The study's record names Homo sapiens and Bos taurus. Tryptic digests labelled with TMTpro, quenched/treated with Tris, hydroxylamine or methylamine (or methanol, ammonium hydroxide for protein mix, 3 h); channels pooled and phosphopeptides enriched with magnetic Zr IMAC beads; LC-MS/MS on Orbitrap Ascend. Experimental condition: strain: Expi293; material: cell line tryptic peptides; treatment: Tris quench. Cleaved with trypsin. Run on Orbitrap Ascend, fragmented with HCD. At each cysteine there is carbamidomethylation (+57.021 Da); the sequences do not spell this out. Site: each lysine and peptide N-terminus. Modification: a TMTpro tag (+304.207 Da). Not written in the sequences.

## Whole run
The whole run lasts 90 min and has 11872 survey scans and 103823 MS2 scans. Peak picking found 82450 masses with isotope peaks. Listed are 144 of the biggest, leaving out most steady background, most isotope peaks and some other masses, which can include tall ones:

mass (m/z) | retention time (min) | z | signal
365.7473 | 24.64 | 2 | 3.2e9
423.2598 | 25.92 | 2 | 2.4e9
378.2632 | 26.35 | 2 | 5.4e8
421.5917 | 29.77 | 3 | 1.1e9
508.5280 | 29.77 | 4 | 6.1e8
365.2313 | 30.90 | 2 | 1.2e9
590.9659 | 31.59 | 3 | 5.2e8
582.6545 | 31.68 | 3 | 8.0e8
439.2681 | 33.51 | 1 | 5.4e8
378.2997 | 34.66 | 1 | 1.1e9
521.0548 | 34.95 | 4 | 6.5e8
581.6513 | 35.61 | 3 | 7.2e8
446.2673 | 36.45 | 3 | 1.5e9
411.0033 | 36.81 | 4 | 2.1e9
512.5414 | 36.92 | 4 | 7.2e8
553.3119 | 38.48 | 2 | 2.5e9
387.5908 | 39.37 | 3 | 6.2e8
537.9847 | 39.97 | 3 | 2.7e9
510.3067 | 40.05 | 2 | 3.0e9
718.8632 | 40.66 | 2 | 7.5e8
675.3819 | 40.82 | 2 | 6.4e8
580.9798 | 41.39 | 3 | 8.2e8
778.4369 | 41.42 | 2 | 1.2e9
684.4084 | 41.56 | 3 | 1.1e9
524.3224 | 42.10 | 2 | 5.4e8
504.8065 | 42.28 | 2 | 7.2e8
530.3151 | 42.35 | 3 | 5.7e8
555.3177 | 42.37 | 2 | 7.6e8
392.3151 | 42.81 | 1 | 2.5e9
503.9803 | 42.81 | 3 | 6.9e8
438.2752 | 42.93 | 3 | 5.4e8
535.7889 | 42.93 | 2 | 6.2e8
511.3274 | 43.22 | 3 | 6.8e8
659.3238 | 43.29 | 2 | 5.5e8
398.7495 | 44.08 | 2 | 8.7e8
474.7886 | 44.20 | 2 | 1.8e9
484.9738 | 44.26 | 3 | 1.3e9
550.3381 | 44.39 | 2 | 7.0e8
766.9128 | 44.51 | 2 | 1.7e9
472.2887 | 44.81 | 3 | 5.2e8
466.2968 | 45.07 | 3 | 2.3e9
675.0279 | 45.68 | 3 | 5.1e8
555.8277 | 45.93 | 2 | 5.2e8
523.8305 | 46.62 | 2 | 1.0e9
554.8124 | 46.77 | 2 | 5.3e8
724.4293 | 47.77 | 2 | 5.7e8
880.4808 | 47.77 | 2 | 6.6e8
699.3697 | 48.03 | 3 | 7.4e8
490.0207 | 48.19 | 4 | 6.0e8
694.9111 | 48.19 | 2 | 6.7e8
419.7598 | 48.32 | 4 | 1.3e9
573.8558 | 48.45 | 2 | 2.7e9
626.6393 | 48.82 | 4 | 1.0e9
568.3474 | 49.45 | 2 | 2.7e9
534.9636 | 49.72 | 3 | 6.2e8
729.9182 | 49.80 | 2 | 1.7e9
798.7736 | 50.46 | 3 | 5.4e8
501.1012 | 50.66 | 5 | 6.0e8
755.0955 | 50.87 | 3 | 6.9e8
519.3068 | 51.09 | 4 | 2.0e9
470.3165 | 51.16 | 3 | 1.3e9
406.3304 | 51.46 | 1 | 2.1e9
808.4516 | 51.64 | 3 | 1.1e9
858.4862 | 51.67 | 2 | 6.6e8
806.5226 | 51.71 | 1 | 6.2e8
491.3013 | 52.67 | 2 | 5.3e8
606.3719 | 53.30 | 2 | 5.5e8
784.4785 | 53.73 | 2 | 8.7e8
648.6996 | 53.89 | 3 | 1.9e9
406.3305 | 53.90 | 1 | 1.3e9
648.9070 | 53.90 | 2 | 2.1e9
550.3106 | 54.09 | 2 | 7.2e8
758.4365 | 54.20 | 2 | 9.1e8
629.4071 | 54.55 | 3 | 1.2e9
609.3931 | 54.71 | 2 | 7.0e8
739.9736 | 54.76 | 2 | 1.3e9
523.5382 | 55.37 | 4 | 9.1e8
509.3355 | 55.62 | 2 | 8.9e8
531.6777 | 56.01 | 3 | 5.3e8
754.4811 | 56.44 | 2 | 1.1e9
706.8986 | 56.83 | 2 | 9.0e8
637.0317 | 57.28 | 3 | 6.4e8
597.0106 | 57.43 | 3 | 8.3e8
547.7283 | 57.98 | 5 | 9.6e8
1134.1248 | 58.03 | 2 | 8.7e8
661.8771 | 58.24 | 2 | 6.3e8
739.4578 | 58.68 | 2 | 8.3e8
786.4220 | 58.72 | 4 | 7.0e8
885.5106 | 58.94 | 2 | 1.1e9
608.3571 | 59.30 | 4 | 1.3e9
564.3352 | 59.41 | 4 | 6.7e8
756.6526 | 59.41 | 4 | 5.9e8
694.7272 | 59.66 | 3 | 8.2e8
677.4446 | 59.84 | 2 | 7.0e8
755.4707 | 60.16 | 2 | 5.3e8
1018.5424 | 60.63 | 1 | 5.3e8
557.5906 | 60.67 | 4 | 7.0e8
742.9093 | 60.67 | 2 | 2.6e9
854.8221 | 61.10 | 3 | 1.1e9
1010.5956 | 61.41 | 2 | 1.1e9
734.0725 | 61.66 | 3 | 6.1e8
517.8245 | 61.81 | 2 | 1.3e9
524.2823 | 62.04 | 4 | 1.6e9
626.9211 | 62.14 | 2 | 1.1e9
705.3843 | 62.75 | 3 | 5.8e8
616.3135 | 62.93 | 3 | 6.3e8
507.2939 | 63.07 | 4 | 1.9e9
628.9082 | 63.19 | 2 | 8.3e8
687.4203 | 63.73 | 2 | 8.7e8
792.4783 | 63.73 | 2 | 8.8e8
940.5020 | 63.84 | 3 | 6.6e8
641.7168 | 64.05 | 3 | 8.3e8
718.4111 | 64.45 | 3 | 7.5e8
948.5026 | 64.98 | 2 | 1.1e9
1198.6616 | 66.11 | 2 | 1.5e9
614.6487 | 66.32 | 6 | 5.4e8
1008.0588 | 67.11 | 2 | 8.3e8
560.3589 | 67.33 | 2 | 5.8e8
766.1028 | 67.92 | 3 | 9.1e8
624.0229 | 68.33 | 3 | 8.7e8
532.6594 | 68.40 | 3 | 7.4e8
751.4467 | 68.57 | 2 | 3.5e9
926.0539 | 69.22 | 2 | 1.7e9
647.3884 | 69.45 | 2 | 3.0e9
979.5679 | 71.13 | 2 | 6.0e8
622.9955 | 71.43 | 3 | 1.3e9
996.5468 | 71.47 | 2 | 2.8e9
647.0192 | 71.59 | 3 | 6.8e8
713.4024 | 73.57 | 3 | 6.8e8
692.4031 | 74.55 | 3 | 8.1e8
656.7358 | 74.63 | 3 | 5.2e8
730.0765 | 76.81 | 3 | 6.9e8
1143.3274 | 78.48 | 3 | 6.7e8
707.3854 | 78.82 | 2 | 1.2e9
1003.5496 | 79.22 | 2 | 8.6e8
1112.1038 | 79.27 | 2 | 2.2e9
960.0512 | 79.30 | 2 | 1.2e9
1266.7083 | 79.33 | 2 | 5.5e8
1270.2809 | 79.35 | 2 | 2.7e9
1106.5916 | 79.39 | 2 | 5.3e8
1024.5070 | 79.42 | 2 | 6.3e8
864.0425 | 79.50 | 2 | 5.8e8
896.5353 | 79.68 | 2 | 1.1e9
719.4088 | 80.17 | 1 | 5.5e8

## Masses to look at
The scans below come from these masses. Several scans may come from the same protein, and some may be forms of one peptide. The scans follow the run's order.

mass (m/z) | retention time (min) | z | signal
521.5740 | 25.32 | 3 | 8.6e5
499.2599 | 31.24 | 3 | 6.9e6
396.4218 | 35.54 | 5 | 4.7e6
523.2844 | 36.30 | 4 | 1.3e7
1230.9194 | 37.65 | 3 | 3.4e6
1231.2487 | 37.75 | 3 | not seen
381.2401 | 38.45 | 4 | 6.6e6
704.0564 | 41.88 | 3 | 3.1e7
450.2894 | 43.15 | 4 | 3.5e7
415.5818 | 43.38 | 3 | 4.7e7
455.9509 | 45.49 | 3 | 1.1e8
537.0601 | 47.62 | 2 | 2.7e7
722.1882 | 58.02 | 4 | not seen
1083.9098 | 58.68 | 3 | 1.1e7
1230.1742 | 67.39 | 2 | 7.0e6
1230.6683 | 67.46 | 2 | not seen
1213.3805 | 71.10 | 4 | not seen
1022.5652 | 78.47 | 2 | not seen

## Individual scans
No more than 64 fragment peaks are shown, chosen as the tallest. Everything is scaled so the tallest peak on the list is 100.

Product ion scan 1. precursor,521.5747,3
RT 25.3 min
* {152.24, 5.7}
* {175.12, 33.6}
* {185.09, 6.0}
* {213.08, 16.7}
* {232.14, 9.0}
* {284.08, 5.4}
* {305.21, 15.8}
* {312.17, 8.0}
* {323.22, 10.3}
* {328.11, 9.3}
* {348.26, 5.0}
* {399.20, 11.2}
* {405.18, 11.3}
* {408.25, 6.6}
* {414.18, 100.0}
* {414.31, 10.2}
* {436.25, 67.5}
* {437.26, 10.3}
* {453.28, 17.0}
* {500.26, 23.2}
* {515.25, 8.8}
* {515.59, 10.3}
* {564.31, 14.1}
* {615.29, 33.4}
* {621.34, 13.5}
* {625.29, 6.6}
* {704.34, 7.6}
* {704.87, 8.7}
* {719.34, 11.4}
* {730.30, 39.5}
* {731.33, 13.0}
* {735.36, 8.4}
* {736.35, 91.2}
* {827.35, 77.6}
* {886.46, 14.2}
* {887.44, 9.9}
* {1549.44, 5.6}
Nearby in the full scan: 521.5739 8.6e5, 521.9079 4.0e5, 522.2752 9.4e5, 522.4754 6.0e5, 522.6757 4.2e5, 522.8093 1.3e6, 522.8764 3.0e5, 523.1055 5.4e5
Top hit: MQGDPDDTSHR, probability 0.99
Source protein: E3 ubiquitin-protein ligase ZNF598 (ZNF598, Q86UK7)
Peak assignments:
y1: 175.12
internal DP: 213.08
tag ion: 305.21
y2: 312.17
internal DPD: 328.11
y3: 399.20
y7-H2O++: 405.18
a1: 408.25
y7++: 414.18
b1: 436.25
y4: 500.26
b2: 564.31
y5: 615.29
b3: 621.34
b4-NH3: 719.34
y6: 730.30
b4: 736.35
y7: 827.35

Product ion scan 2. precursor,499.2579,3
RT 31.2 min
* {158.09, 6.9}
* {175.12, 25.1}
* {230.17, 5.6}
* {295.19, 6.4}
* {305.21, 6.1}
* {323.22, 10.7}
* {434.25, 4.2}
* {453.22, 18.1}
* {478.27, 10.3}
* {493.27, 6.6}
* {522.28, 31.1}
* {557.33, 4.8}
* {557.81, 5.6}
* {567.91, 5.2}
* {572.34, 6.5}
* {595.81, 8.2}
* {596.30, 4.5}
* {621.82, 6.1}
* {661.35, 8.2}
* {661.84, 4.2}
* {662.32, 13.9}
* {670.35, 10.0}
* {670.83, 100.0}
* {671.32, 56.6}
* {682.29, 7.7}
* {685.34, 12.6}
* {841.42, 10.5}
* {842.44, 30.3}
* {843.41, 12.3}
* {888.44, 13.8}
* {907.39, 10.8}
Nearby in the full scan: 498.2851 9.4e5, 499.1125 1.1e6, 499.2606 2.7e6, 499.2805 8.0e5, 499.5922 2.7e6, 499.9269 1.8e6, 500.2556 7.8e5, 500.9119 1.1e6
Top hit: QRPQGGDFMR, probability 0.99
Source protein: NPC intracellular cholesterol transporter 1 (NPC1, O15118)
Peak assignments:
y1-NH3: 158.09
y1: 175.12
b2++: 295.19
tag ion: 305.21
y3: 453.22
b7++: 522.28
b2-NH3: 572.34
b8++: 595.81
y6: 682.29

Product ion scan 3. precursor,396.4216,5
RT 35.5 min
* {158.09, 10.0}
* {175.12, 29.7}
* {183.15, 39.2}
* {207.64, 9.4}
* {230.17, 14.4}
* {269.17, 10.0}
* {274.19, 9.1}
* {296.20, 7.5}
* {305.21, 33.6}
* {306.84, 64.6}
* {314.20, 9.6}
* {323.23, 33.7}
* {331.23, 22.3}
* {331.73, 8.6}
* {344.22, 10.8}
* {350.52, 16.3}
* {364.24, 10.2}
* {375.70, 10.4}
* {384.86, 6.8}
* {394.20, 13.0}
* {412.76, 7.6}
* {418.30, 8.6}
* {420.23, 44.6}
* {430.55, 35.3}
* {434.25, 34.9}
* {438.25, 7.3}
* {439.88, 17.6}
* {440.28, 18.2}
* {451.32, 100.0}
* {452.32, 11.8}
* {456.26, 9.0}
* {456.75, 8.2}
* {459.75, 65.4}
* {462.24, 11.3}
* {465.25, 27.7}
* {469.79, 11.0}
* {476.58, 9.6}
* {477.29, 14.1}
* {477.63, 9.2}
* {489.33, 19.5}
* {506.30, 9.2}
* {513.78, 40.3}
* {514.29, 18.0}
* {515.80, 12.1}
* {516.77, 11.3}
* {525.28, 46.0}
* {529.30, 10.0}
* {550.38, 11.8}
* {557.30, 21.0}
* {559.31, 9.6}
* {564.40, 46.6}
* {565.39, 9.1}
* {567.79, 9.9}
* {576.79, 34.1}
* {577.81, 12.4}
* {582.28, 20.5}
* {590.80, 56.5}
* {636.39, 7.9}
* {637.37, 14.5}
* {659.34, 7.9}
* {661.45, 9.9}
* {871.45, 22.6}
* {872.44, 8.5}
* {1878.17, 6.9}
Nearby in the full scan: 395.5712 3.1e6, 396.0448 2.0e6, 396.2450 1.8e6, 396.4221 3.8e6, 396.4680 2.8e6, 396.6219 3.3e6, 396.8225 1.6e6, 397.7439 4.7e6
Top hit: RRGEDMMHPLK, probability 0.98
Source protein: DnaJ homolog subfamily A member 2 (DNAJA2, O60884)
Peak assignments:
y2-NH3++: 274.19
tag ion: 305.21
b5+++: 306.84
y3++: 331.23
b6+++: 350.52
b7+++: 394.20
b8+++: 439.88
y1: 451.32
b5++: 459.75
b6-NH3++: 516.77
b6++: 525.28
y2: 564.40
b7-NH3++: 582.28
b7++: 590.80
b8++: 659.34
y3: 661.45

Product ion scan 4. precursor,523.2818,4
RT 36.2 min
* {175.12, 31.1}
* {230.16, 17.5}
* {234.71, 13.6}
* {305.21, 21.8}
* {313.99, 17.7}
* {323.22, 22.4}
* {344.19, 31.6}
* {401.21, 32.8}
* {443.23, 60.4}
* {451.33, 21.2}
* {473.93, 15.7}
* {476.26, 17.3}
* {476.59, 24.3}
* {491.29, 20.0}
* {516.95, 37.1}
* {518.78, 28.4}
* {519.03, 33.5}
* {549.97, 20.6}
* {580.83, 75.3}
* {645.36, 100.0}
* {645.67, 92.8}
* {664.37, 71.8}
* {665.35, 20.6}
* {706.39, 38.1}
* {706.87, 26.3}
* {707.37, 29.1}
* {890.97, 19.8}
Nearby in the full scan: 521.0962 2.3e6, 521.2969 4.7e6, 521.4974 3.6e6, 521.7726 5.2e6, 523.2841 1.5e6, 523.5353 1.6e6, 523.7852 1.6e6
Top hit: MLDHEGKEVPGNR, probability 0.99
Source protein: Pre-mRNA-splicing factor ISY1 homolog (ISY1, Q9ULR0)
Peak assignments:
y1: 175.12
tag ion: 305.21
b4++: 401.21
y4: 443.23
b7+++: 473.93
y10+++: 476.26
y10+++ isotope: 476.59
b8+++: 516.95
parent-H2O++++: 518.78
parent-NH3++++: 519.03
b9+++: 549.97
y8++: 580.83
y9++: 645.36

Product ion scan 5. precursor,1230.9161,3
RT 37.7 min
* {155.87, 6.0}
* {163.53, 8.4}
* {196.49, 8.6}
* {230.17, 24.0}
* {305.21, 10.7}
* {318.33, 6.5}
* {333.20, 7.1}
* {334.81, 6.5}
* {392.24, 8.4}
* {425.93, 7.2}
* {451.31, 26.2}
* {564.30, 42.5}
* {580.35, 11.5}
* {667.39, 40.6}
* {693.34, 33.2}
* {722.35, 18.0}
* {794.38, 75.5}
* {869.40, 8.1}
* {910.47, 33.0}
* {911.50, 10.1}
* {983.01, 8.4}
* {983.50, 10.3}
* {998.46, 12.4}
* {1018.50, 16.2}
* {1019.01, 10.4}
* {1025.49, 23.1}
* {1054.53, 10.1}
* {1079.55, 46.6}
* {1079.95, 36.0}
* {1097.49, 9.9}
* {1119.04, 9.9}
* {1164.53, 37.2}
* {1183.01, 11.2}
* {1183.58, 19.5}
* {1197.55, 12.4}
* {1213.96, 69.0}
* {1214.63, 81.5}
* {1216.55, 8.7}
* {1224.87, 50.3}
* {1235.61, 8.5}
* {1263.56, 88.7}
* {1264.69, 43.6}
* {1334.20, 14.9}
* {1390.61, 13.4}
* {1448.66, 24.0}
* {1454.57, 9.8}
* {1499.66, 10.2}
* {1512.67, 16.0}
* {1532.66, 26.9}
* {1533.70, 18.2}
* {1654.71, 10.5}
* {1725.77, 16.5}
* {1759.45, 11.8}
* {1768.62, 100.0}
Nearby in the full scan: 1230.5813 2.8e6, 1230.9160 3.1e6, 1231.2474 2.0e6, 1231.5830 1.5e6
Top hit: SGDETPGSEVPGDKAAEEQGDDQDSEK as its M+1 isotope, probability 0.99
Source protein: Heterogeneous nuclear ribonucleoprotein U-like protein 2 (HNRNPUL2, Q1KMD3)
Peak assignments:
tag ion: 305.21
b1: 392.24
y1: 451.31
b3: 564.30
y3: 667.39
b4: 693.34
b5: 794.38
y5: 910.47
b14++: 983.01
y6: 1025.49
y14++: 1079.55
b9: 1164.53
y8: 1197.55
y12: 1654.71
y13: 1725.77

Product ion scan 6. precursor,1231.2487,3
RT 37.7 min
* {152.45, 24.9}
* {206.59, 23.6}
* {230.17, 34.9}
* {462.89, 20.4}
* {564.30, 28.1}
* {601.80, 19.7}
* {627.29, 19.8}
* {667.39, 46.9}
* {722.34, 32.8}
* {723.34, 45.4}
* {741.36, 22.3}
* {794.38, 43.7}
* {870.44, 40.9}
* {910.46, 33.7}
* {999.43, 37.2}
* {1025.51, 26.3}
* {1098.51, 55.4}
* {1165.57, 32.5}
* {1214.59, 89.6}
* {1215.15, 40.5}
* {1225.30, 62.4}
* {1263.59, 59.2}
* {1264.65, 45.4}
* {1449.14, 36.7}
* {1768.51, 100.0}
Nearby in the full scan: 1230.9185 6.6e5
Top hit: SGDETPGSEVPGDKAAEEQGDDQDSEK as its M+2 isotope, probability 0.50; or SGDETPGSEVPGDKAAEEQ(+0.98)GDDQDSEK as its M+1 isotope, probability 0.10; or another sequence or form, probability 0.40
Either deamidation, or the instrument picked a heavier isotope.
Source protein: Heterogeneous nuclear ribonucleoprotein U-like protein 2 (HNRNPUL2, Q1KMD3), if the peptide is right
Peak assignments (best match):
b3: 564.30
y3: 667.39
b5: 794.38
y6: 1025.51
y16++: 1165.57
b10: 1263.59

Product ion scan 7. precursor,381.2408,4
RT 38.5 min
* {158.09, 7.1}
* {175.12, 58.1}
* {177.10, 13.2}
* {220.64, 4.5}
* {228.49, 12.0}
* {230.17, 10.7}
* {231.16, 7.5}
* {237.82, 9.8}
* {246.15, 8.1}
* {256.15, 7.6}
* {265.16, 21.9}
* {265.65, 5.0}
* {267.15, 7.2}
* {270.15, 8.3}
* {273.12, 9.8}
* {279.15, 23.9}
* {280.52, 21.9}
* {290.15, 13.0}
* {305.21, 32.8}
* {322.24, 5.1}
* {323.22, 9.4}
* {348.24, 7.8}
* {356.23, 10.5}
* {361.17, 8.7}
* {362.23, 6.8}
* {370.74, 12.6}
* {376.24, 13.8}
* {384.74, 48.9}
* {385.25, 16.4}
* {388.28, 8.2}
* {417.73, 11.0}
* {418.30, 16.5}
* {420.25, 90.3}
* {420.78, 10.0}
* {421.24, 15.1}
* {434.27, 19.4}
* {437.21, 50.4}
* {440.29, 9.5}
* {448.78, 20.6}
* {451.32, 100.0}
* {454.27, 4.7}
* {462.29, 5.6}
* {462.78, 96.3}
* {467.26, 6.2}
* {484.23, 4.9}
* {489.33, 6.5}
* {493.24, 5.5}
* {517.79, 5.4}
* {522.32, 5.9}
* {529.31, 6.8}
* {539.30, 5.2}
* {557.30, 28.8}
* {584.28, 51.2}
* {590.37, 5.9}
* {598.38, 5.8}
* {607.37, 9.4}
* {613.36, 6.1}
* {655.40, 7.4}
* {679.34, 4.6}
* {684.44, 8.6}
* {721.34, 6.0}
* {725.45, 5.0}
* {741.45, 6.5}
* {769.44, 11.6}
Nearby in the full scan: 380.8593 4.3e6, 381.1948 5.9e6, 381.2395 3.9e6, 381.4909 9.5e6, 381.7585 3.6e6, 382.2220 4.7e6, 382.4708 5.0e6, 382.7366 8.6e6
Top hit: RIHGVGFK, probability 0.99
Source protein: Large ribosomal subunit protein eL31 (RPL31, P62899)
Peak assignments:
b1++: 231.16
b3+++: 237.82
tag ion: 305.21
b3++: 356.23
b4++: 384.74
b5++: 434.27
y1: 451.32
b6-NH3++: 454.27
b6++: 462.78
y2: 598.38
y3: 655.40

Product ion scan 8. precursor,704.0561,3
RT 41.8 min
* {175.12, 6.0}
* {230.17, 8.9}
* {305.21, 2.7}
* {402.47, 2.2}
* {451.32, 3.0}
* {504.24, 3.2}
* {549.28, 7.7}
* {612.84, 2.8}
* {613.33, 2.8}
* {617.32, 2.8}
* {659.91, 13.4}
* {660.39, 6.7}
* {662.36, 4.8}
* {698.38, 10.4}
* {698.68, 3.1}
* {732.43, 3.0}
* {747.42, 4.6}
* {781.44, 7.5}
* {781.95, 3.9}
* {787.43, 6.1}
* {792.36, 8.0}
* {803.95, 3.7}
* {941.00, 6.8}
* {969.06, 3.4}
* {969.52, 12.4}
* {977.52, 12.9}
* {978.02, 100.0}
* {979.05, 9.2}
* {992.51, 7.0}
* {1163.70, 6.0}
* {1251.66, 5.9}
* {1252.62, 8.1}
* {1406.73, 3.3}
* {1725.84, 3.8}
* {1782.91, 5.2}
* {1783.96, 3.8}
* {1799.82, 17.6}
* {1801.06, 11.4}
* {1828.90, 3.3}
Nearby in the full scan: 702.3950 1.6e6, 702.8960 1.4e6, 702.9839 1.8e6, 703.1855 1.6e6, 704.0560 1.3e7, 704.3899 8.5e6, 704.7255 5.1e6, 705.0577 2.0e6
Top hit: EDQDKVAVLSQNR, probability 0.99
Source protein: Acetyl-CoA acetyltransferase, cytosolic (ACAT2, Q9BWD1)
Peak assignments:
y1: 175.12
tag ion: 305.21
y4: 504.24
b2: 549.28
b5++: 612.84
y5: 617.32
y9++: 659.91
b6++: 662.36
parent-NH3+++: 698.38
b8++: 747.42
y11++: 781.44
y7: 787.43
b4: 792.36
b9++: 803.95

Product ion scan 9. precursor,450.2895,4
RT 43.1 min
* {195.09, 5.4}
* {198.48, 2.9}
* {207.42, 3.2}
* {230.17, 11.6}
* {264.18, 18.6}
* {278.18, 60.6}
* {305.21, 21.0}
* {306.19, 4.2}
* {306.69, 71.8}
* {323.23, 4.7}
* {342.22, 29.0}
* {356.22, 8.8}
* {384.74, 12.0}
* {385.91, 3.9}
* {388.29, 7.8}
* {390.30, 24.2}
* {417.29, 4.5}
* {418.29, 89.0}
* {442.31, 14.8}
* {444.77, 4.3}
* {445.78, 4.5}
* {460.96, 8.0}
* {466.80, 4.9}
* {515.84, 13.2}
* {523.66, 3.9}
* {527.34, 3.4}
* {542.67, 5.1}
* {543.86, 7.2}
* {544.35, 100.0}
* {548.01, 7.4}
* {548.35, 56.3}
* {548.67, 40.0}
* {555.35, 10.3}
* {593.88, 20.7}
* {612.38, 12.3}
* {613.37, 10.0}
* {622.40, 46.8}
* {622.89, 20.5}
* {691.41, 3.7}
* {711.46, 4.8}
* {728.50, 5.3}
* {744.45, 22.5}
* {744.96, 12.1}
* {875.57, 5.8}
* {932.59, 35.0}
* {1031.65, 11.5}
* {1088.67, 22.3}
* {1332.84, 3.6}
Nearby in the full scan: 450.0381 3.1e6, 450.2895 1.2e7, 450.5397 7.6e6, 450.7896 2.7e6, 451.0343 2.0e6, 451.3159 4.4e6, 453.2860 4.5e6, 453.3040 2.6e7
Top hit: IHGVGFKK, probability 0.99
Source protein: Large ribosomal subunit protein eL31 (RPL31, P62899)
Peak assignments:
internal HG: 195.09
b2++: 278.18
tag ion: 305.21
b3++: 306.69
b4++: 356.22
b5++: 384.74
a1: 390.30
b1: 418.29
y2++: 442.31
parent-H2O++++: 445.78
y7+++: 460.96
y3++: 515.84
y4++: 544.35
b2: 555.35
y5++: 593.88
b3: 612.38
y6++: 622.40

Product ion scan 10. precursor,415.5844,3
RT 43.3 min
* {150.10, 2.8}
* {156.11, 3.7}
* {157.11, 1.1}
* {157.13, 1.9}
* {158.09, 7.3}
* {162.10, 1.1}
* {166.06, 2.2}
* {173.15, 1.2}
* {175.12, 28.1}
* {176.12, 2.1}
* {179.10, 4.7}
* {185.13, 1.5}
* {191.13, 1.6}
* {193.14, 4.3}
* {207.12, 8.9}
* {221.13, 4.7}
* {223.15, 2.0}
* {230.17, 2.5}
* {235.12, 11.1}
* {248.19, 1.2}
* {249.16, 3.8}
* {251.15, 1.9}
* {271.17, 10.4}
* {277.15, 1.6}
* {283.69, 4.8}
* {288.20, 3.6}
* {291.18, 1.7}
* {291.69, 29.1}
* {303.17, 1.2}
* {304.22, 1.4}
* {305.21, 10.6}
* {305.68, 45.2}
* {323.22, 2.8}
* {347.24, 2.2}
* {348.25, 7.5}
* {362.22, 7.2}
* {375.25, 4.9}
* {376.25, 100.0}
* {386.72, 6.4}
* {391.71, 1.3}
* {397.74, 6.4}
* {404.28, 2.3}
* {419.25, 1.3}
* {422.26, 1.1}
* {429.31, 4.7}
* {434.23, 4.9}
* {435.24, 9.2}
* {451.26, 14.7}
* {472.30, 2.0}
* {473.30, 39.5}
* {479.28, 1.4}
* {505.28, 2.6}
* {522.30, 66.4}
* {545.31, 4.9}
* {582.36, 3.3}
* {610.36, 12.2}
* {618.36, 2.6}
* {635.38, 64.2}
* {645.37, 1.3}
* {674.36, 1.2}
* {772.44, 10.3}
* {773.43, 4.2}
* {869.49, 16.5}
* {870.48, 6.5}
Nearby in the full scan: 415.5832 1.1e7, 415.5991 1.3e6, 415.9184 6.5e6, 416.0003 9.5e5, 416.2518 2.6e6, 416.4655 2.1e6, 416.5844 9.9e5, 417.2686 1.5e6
Top hit: APHLAYLR, probability 0.99
Source protein: Acetyl-CoA acetyltransferase, cytosolic (ACAT2, Q9BWD1)
Peak assignments:
y1-H2O: 157.11
y1-NH3: 158.09
y1: 175.12
internal LA: 185.13
internal HL-CO: 223.15
internal PH: 235.12
internal YL-CO: 249.16
internal HL: 251.15
y2-NH3: 271.17
internal YL: 277.15
y2: 288.20
tag ion: 305.21
b3++: 305.68
b4++: 362.22
b1: 376.25
y6++: 386.72
b5++: 397.74
y3-NH3: 434.23
y3: 451.26
b2: 473.30
y4-NH3: 505.28
y4: 522.30
b3: 610.36
y5-NH3: 618.36
y5: 635.38
y6: 772.44
y7: 869.49

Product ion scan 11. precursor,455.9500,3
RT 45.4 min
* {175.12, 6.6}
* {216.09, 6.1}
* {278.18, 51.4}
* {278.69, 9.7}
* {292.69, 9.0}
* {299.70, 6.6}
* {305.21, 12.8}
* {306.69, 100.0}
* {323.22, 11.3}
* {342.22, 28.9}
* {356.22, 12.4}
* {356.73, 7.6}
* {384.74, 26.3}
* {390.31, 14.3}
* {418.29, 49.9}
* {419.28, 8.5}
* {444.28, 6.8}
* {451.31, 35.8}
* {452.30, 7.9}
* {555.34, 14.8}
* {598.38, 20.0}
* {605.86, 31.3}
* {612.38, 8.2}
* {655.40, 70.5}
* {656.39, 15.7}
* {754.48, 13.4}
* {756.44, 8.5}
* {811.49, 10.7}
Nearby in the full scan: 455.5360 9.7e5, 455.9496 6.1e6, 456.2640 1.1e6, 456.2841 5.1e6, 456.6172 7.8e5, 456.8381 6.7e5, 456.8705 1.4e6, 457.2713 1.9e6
Compared with scan 7, this peptide measures about 156.11 Da lighter. Recurring here: that scan's y1, y2 and y3. Shifted by that mass, divided by the ion's charge: scan 7's b3++ to 278.18 (b2++ here), b4++ to 306.69 (b3++ here), b5++ to 356.22 (b4++ here), b6++ to 384.74 (b5++ here).
Top hit: IHGVGFK, probability 0.99
Source protein: Large ribosomal subunit protein eL31 (RPL31, P62899)
Peak assignments:
b2++: 278.18
y2++: 299.70
tag ion: 305.21
b3++: 306.69
b4++: 356.22
b5++: 384.74
a1: 390.31
b1: 418.29
y1: 451.31
b2: 555.34
y2: 598.38
b3: 612.38
y3: 655.40
y4: 754.48
y5: 811.49

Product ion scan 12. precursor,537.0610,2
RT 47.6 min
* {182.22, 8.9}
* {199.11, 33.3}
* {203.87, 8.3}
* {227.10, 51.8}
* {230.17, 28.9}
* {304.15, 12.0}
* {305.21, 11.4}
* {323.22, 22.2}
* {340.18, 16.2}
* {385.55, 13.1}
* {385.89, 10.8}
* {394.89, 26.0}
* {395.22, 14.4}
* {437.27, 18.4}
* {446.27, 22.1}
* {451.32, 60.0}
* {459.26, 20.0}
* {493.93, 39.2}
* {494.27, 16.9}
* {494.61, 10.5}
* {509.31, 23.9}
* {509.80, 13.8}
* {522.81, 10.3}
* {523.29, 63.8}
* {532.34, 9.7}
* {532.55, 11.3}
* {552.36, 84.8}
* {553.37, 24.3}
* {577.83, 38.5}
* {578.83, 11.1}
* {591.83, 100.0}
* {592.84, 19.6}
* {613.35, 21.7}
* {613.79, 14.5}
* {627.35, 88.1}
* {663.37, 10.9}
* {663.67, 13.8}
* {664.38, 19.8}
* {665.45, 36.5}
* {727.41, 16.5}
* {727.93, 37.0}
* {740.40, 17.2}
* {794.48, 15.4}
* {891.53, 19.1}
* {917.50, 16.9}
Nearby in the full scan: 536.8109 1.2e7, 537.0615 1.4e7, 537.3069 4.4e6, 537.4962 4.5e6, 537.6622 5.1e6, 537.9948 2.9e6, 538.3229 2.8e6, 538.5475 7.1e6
Top hit: none found

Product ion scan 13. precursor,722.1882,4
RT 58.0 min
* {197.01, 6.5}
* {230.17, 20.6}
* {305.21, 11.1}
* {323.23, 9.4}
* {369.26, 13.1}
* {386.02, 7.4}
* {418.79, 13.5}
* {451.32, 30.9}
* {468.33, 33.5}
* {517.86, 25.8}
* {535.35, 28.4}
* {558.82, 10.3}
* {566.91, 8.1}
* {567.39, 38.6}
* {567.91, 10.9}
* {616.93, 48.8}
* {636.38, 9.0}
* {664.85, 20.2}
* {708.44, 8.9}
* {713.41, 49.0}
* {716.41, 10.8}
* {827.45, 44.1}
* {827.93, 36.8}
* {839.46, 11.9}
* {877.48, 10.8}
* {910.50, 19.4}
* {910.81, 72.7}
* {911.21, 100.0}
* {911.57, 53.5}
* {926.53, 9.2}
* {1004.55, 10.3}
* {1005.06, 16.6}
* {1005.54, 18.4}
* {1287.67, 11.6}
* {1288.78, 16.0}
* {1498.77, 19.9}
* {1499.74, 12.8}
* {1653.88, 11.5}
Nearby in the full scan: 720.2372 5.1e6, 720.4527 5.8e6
Top hit: KVVVVVPNEEDWKK, probability 0.99
Source protein: Heterogeneous nuclear ribonucleoprotein U-like protein 2 (HNRNPUL2, Q1KMD3)
Peak assignments:
tag ion: 305.21
b1++: 369.26
b2++: 418.79
y1: 451.32
b3++: 468.33
b4++: 517.86
y3++: 535.35
b5++: 567.39
b6++: 616.93
y6-NH3++: 713.41
y8++: 827.45
y10++: 926.53
y8: 1653.88

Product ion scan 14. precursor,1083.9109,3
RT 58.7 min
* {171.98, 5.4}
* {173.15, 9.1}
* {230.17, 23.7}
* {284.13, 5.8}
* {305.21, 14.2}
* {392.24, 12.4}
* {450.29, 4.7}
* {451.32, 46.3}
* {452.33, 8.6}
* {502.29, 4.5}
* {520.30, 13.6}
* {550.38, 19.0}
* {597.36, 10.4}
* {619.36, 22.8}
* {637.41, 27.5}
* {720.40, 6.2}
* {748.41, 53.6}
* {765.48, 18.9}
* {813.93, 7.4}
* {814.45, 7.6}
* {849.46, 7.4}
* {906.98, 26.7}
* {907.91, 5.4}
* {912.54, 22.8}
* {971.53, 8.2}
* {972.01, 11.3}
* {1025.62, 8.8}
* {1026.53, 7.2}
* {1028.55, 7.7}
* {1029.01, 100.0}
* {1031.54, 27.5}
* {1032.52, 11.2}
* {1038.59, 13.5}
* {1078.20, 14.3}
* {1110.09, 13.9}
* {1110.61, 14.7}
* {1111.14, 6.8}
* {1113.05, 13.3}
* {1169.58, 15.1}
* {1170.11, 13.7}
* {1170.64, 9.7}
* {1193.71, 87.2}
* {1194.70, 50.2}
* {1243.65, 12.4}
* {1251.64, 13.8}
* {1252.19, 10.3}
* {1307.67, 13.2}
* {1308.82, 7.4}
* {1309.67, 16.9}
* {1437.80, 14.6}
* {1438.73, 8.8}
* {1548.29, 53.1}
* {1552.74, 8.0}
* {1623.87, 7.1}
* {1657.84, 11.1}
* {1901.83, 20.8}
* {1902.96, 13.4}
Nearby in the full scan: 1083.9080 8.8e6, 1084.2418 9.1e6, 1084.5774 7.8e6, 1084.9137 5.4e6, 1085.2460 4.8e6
Top hit: SQVEPADYKADEDPALFQSVK, probability 0.99
Source protein: Phosphatidylinositol transfer protein beta isoform (PITPNB, P48739)
Peak assignments:
tag ion: 305.21
b1: 392.24
y1: 451.32
b2-H2O: 502.29
b2: 520.30
y2: 550.38
y8++: 597.36
b3: 619.36
y3: 637.41
b4: 748.41
y4: 765.48
b10++: 849.46
b11++: 906.98
y5: 912.54
y6: 1025.62
b13++: 1029.01
b7: 1031.54
y14++: 1110.09
b15++: 1113.05
b16++: 1169.58
y8: 1193.71
y17++: 1251.64
y18-NH3++: 1307.67
y10: 1437.80
y12: 1623.87

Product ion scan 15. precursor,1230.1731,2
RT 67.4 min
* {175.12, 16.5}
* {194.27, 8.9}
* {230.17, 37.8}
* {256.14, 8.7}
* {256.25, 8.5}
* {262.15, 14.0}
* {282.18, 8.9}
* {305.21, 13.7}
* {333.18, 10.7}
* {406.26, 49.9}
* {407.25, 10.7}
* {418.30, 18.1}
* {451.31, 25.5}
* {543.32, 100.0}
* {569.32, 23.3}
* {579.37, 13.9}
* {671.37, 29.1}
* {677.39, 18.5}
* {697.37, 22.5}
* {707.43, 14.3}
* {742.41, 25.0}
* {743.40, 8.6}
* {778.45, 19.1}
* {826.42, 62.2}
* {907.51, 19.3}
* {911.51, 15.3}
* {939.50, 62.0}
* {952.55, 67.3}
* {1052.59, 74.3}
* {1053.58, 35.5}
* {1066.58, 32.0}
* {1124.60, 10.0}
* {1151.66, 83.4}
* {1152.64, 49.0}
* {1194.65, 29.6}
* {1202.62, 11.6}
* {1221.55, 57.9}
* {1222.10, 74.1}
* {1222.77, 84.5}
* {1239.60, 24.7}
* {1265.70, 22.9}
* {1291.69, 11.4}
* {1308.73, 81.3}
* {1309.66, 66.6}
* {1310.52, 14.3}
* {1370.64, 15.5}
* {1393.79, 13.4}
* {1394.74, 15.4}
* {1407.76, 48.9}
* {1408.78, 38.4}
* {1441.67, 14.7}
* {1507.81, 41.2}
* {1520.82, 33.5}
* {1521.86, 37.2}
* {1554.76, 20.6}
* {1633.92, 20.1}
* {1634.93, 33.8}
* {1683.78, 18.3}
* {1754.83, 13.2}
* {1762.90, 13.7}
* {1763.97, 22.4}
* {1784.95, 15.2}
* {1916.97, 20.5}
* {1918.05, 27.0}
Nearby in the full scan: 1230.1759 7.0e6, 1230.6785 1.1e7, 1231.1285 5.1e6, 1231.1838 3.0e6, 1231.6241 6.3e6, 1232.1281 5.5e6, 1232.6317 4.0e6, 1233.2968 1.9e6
Top hit: TYQELLVNQNPIAQPLASR, probability 0.99
Source protein: H/ACA ribonucleoprotein complex subunit 2 (NHP2, Q9NX24)
Peak assignments:
y1: 175.12
y2: 262.15
internal PIA: 282.18
tag ion: 305.21
y3: 333.18
b1: 406.26
y5: 543.32
b2: 569.32
y6: 671.37
b3: 697.37
y7: 742.41
b4: 826.42
a5: 911.51
b5: 939.50
y9: 952.55
b6: 1052.59
y10: 1066.58
b7: 1151.66
y11: 1194.65
b8: 1265.70
y12-NH3: 1291.69
b9: 1393.79
y13: 1407.76
b10: 1507.81
y14: 1520.82
y15: 1633.92
y15 isotope: 1634.93

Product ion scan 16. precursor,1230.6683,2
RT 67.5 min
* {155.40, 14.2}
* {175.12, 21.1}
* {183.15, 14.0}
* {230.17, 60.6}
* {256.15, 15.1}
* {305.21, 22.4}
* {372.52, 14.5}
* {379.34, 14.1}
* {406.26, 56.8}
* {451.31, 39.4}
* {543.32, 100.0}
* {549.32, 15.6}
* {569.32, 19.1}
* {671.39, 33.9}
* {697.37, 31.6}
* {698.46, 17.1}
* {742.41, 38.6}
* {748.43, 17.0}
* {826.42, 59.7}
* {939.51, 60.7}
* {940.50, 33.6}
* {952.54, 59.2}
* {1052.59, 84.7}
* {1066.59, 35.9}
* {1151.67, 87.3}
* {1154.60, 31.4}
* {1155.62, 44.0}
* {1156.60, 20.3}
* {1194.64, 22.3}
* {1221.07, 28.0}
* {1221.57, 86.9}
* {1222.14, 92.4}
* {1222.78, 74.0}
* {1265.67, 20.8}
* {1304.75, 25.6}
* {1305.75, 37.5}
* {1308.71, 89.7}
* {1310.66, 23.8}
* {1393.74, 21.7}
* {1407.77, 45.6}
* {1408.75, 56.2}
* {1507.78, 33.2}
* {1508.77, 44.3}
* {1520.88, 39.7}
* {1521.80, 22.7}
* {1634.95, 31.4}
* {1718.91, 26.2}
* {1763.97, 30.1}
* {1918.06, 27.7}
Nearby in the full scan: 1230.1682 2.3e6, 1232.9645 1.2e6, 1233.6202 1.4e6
Top hit: TYQELLVNQNPIAQPLASR as its M+1 isotope, probability 0.80; or TYQELLVNQN(+0.98)PIAQPLASR, probability 0.05
Source protein: H/ACA ribonucleoprotein complex subunit 2 (NHP2, Q9NX24)
Peak assignments (best match):
y1: 175.12
b1: 406.26
y5: 543.32
b2: 569.32
y6: 671.39
b3: 697.37
y7: 742.41
b4: 826.42
b5: 939.51
y9: 952.54
b6: 1052.59
y10: 1066.59
b7: 1151.67
y11: 1194.64
y12: 1308.71
b9: 1393.74
y13: 1407.77
b10: 1507.78
y14: 1520.88

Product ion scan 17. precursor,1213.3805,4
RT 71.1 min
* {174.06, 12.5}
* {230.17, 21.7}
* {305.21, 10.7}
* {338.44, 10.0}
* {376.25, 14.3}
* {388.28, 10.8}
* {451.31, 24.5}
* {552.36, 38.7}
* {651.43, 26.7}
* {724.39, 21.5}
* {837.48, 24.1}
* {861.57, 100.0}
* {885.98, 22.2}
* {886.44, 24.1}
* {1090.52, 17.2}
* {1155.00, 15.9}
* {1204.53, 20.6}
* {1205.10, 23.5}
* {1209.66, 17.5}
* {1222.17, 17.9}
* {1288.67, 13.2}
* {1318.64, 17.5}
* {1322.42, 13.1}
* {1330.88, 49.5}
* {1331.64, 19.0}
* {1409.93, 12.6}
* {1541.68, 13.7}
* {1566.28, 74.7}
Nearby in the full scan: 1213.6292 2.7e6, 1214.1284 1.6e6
Top hit: ANFSLPEKCDYMDEVTYGELEKEEAQPIVTK, probability 0.90
Source protein: Heterogeneous nuclear ribonucleoprotein U-like protein 2 (HNRNPUL2, Q1KMD3)
Peak assignments:
b1: 376.25
y1: 451.31
y2: 552.36
y3: 651.43
b4: 724.39
b5: 837.48
y5: 861.57
b10++: 885.98
b13++: 1090.52
y16++: 1222.17

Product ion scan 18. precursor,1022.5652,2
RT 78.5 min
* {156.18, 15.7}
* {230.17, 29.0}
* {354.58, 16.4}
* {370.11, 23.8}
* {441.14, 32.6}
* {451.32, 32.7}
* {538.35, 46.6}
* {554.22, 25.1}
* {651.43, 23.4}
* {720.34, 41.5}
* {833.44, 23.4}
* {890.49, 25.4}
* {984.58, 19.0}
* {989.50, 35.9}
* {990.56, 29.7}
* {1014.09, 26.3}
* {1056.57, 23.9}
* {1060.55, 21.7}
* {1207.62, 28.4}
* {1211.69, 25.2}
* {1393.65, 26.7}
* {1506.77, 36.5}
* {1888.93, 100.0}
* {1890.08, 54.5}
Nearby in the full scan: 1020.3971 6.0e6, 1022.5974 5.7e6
Top hit: NGEDLGVAFWISK, probability 0.99
Source protein: Heterogeneous nuclear ribonucleoprotein U-like protein 2 (HNRNPUL2, Q1KMD3)
Peak assignments:
y1: 451.32
y2: 538.35
y3: 651.43
b4: 720.34
b5: 833.44
y5: 984.58
b7: 989.50
b8: 1060.55
b9: 1207.62
y8: 1211.69
b11: 1506.77

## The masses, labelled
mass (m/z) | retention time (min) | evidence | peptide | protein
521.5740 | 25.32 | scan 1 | MQGDPDDTSHR | ZNF598
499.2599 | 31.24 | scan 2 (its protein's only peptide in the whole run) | QRPQGGDFMR | NPC1 (rests on one peptide)
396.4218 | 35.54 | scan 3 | RRGEDMMHPLK | DNAJA2
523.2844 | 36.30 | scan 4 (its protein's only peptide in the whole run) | MLDHEGKEVPGNR | ISY1 (rests on one peptide)
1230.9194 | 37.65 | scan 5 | SGDETPGSEVPGDKAAEEQGDDQDSEK as its M+1 isotope | HNRNPUL2
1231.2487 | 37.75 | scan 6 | SGDETPGSEVPGDKAAEEQGDDQDSEK as its M+2 isotope (only a guess) | HNRNPUL2, if the peptide is right
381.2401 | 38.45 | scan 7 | RIHGVGFK | RPL31
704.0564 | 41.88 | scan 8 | EDQDKVAVLSQNR | ACAT2
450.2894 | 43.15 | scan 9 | IHGVGFKK | RPL31
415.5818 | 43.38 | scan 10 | APHLAYLR | ACAT2
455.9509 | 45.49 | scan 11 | IHGVGFK | RPL31
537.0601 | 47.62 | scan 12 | unlabelled | -
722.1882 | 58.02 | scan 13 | KVVVVVPNEEDWKK | HNRNPUL2
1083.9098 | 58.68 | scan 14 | SQVEPADYKADEDPALFQSVK | PITPNB
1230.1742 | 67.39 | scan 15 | TYQELLVNQNPIAQPLASR | NHP2
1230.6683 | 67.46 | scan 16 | TYQELLVNQNPIAQPLASR as its M+1 isotope (modification uncertain) | NHP2
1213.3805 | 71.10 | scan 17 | ANFSLPEKCDYMDEVTYGELEKEEAQPIVTK | HNRNPUL2
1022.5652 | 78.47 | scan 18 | NGEDLGVAFWISK | HNRNPUL2

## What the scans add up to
- Scans 5, 13, 17 and 18: 4 peptides of Heterogeneous nuclear ribonucleoprotein U-like protein 2 (HNRNPUL2, Q1KMD3). These scans cover residues 161-187, 379-391, 558-571 and 594-624 of its 747 residues. Scan 6 may belong here too.
- Scans 7, 9 and 11: 3 peptides of Large ribosomal subunit protein eL31 (RPL31, P62899). These scans cover residues 32-40 of its 125 residues.
- Scans 8 and 10: 2 peptides of Acetyl-CoA acetyltransferase, cytosolic (ACAT2, Q9BWD1). These scans cover residues 125-132 and 176-188 of its 397 residues.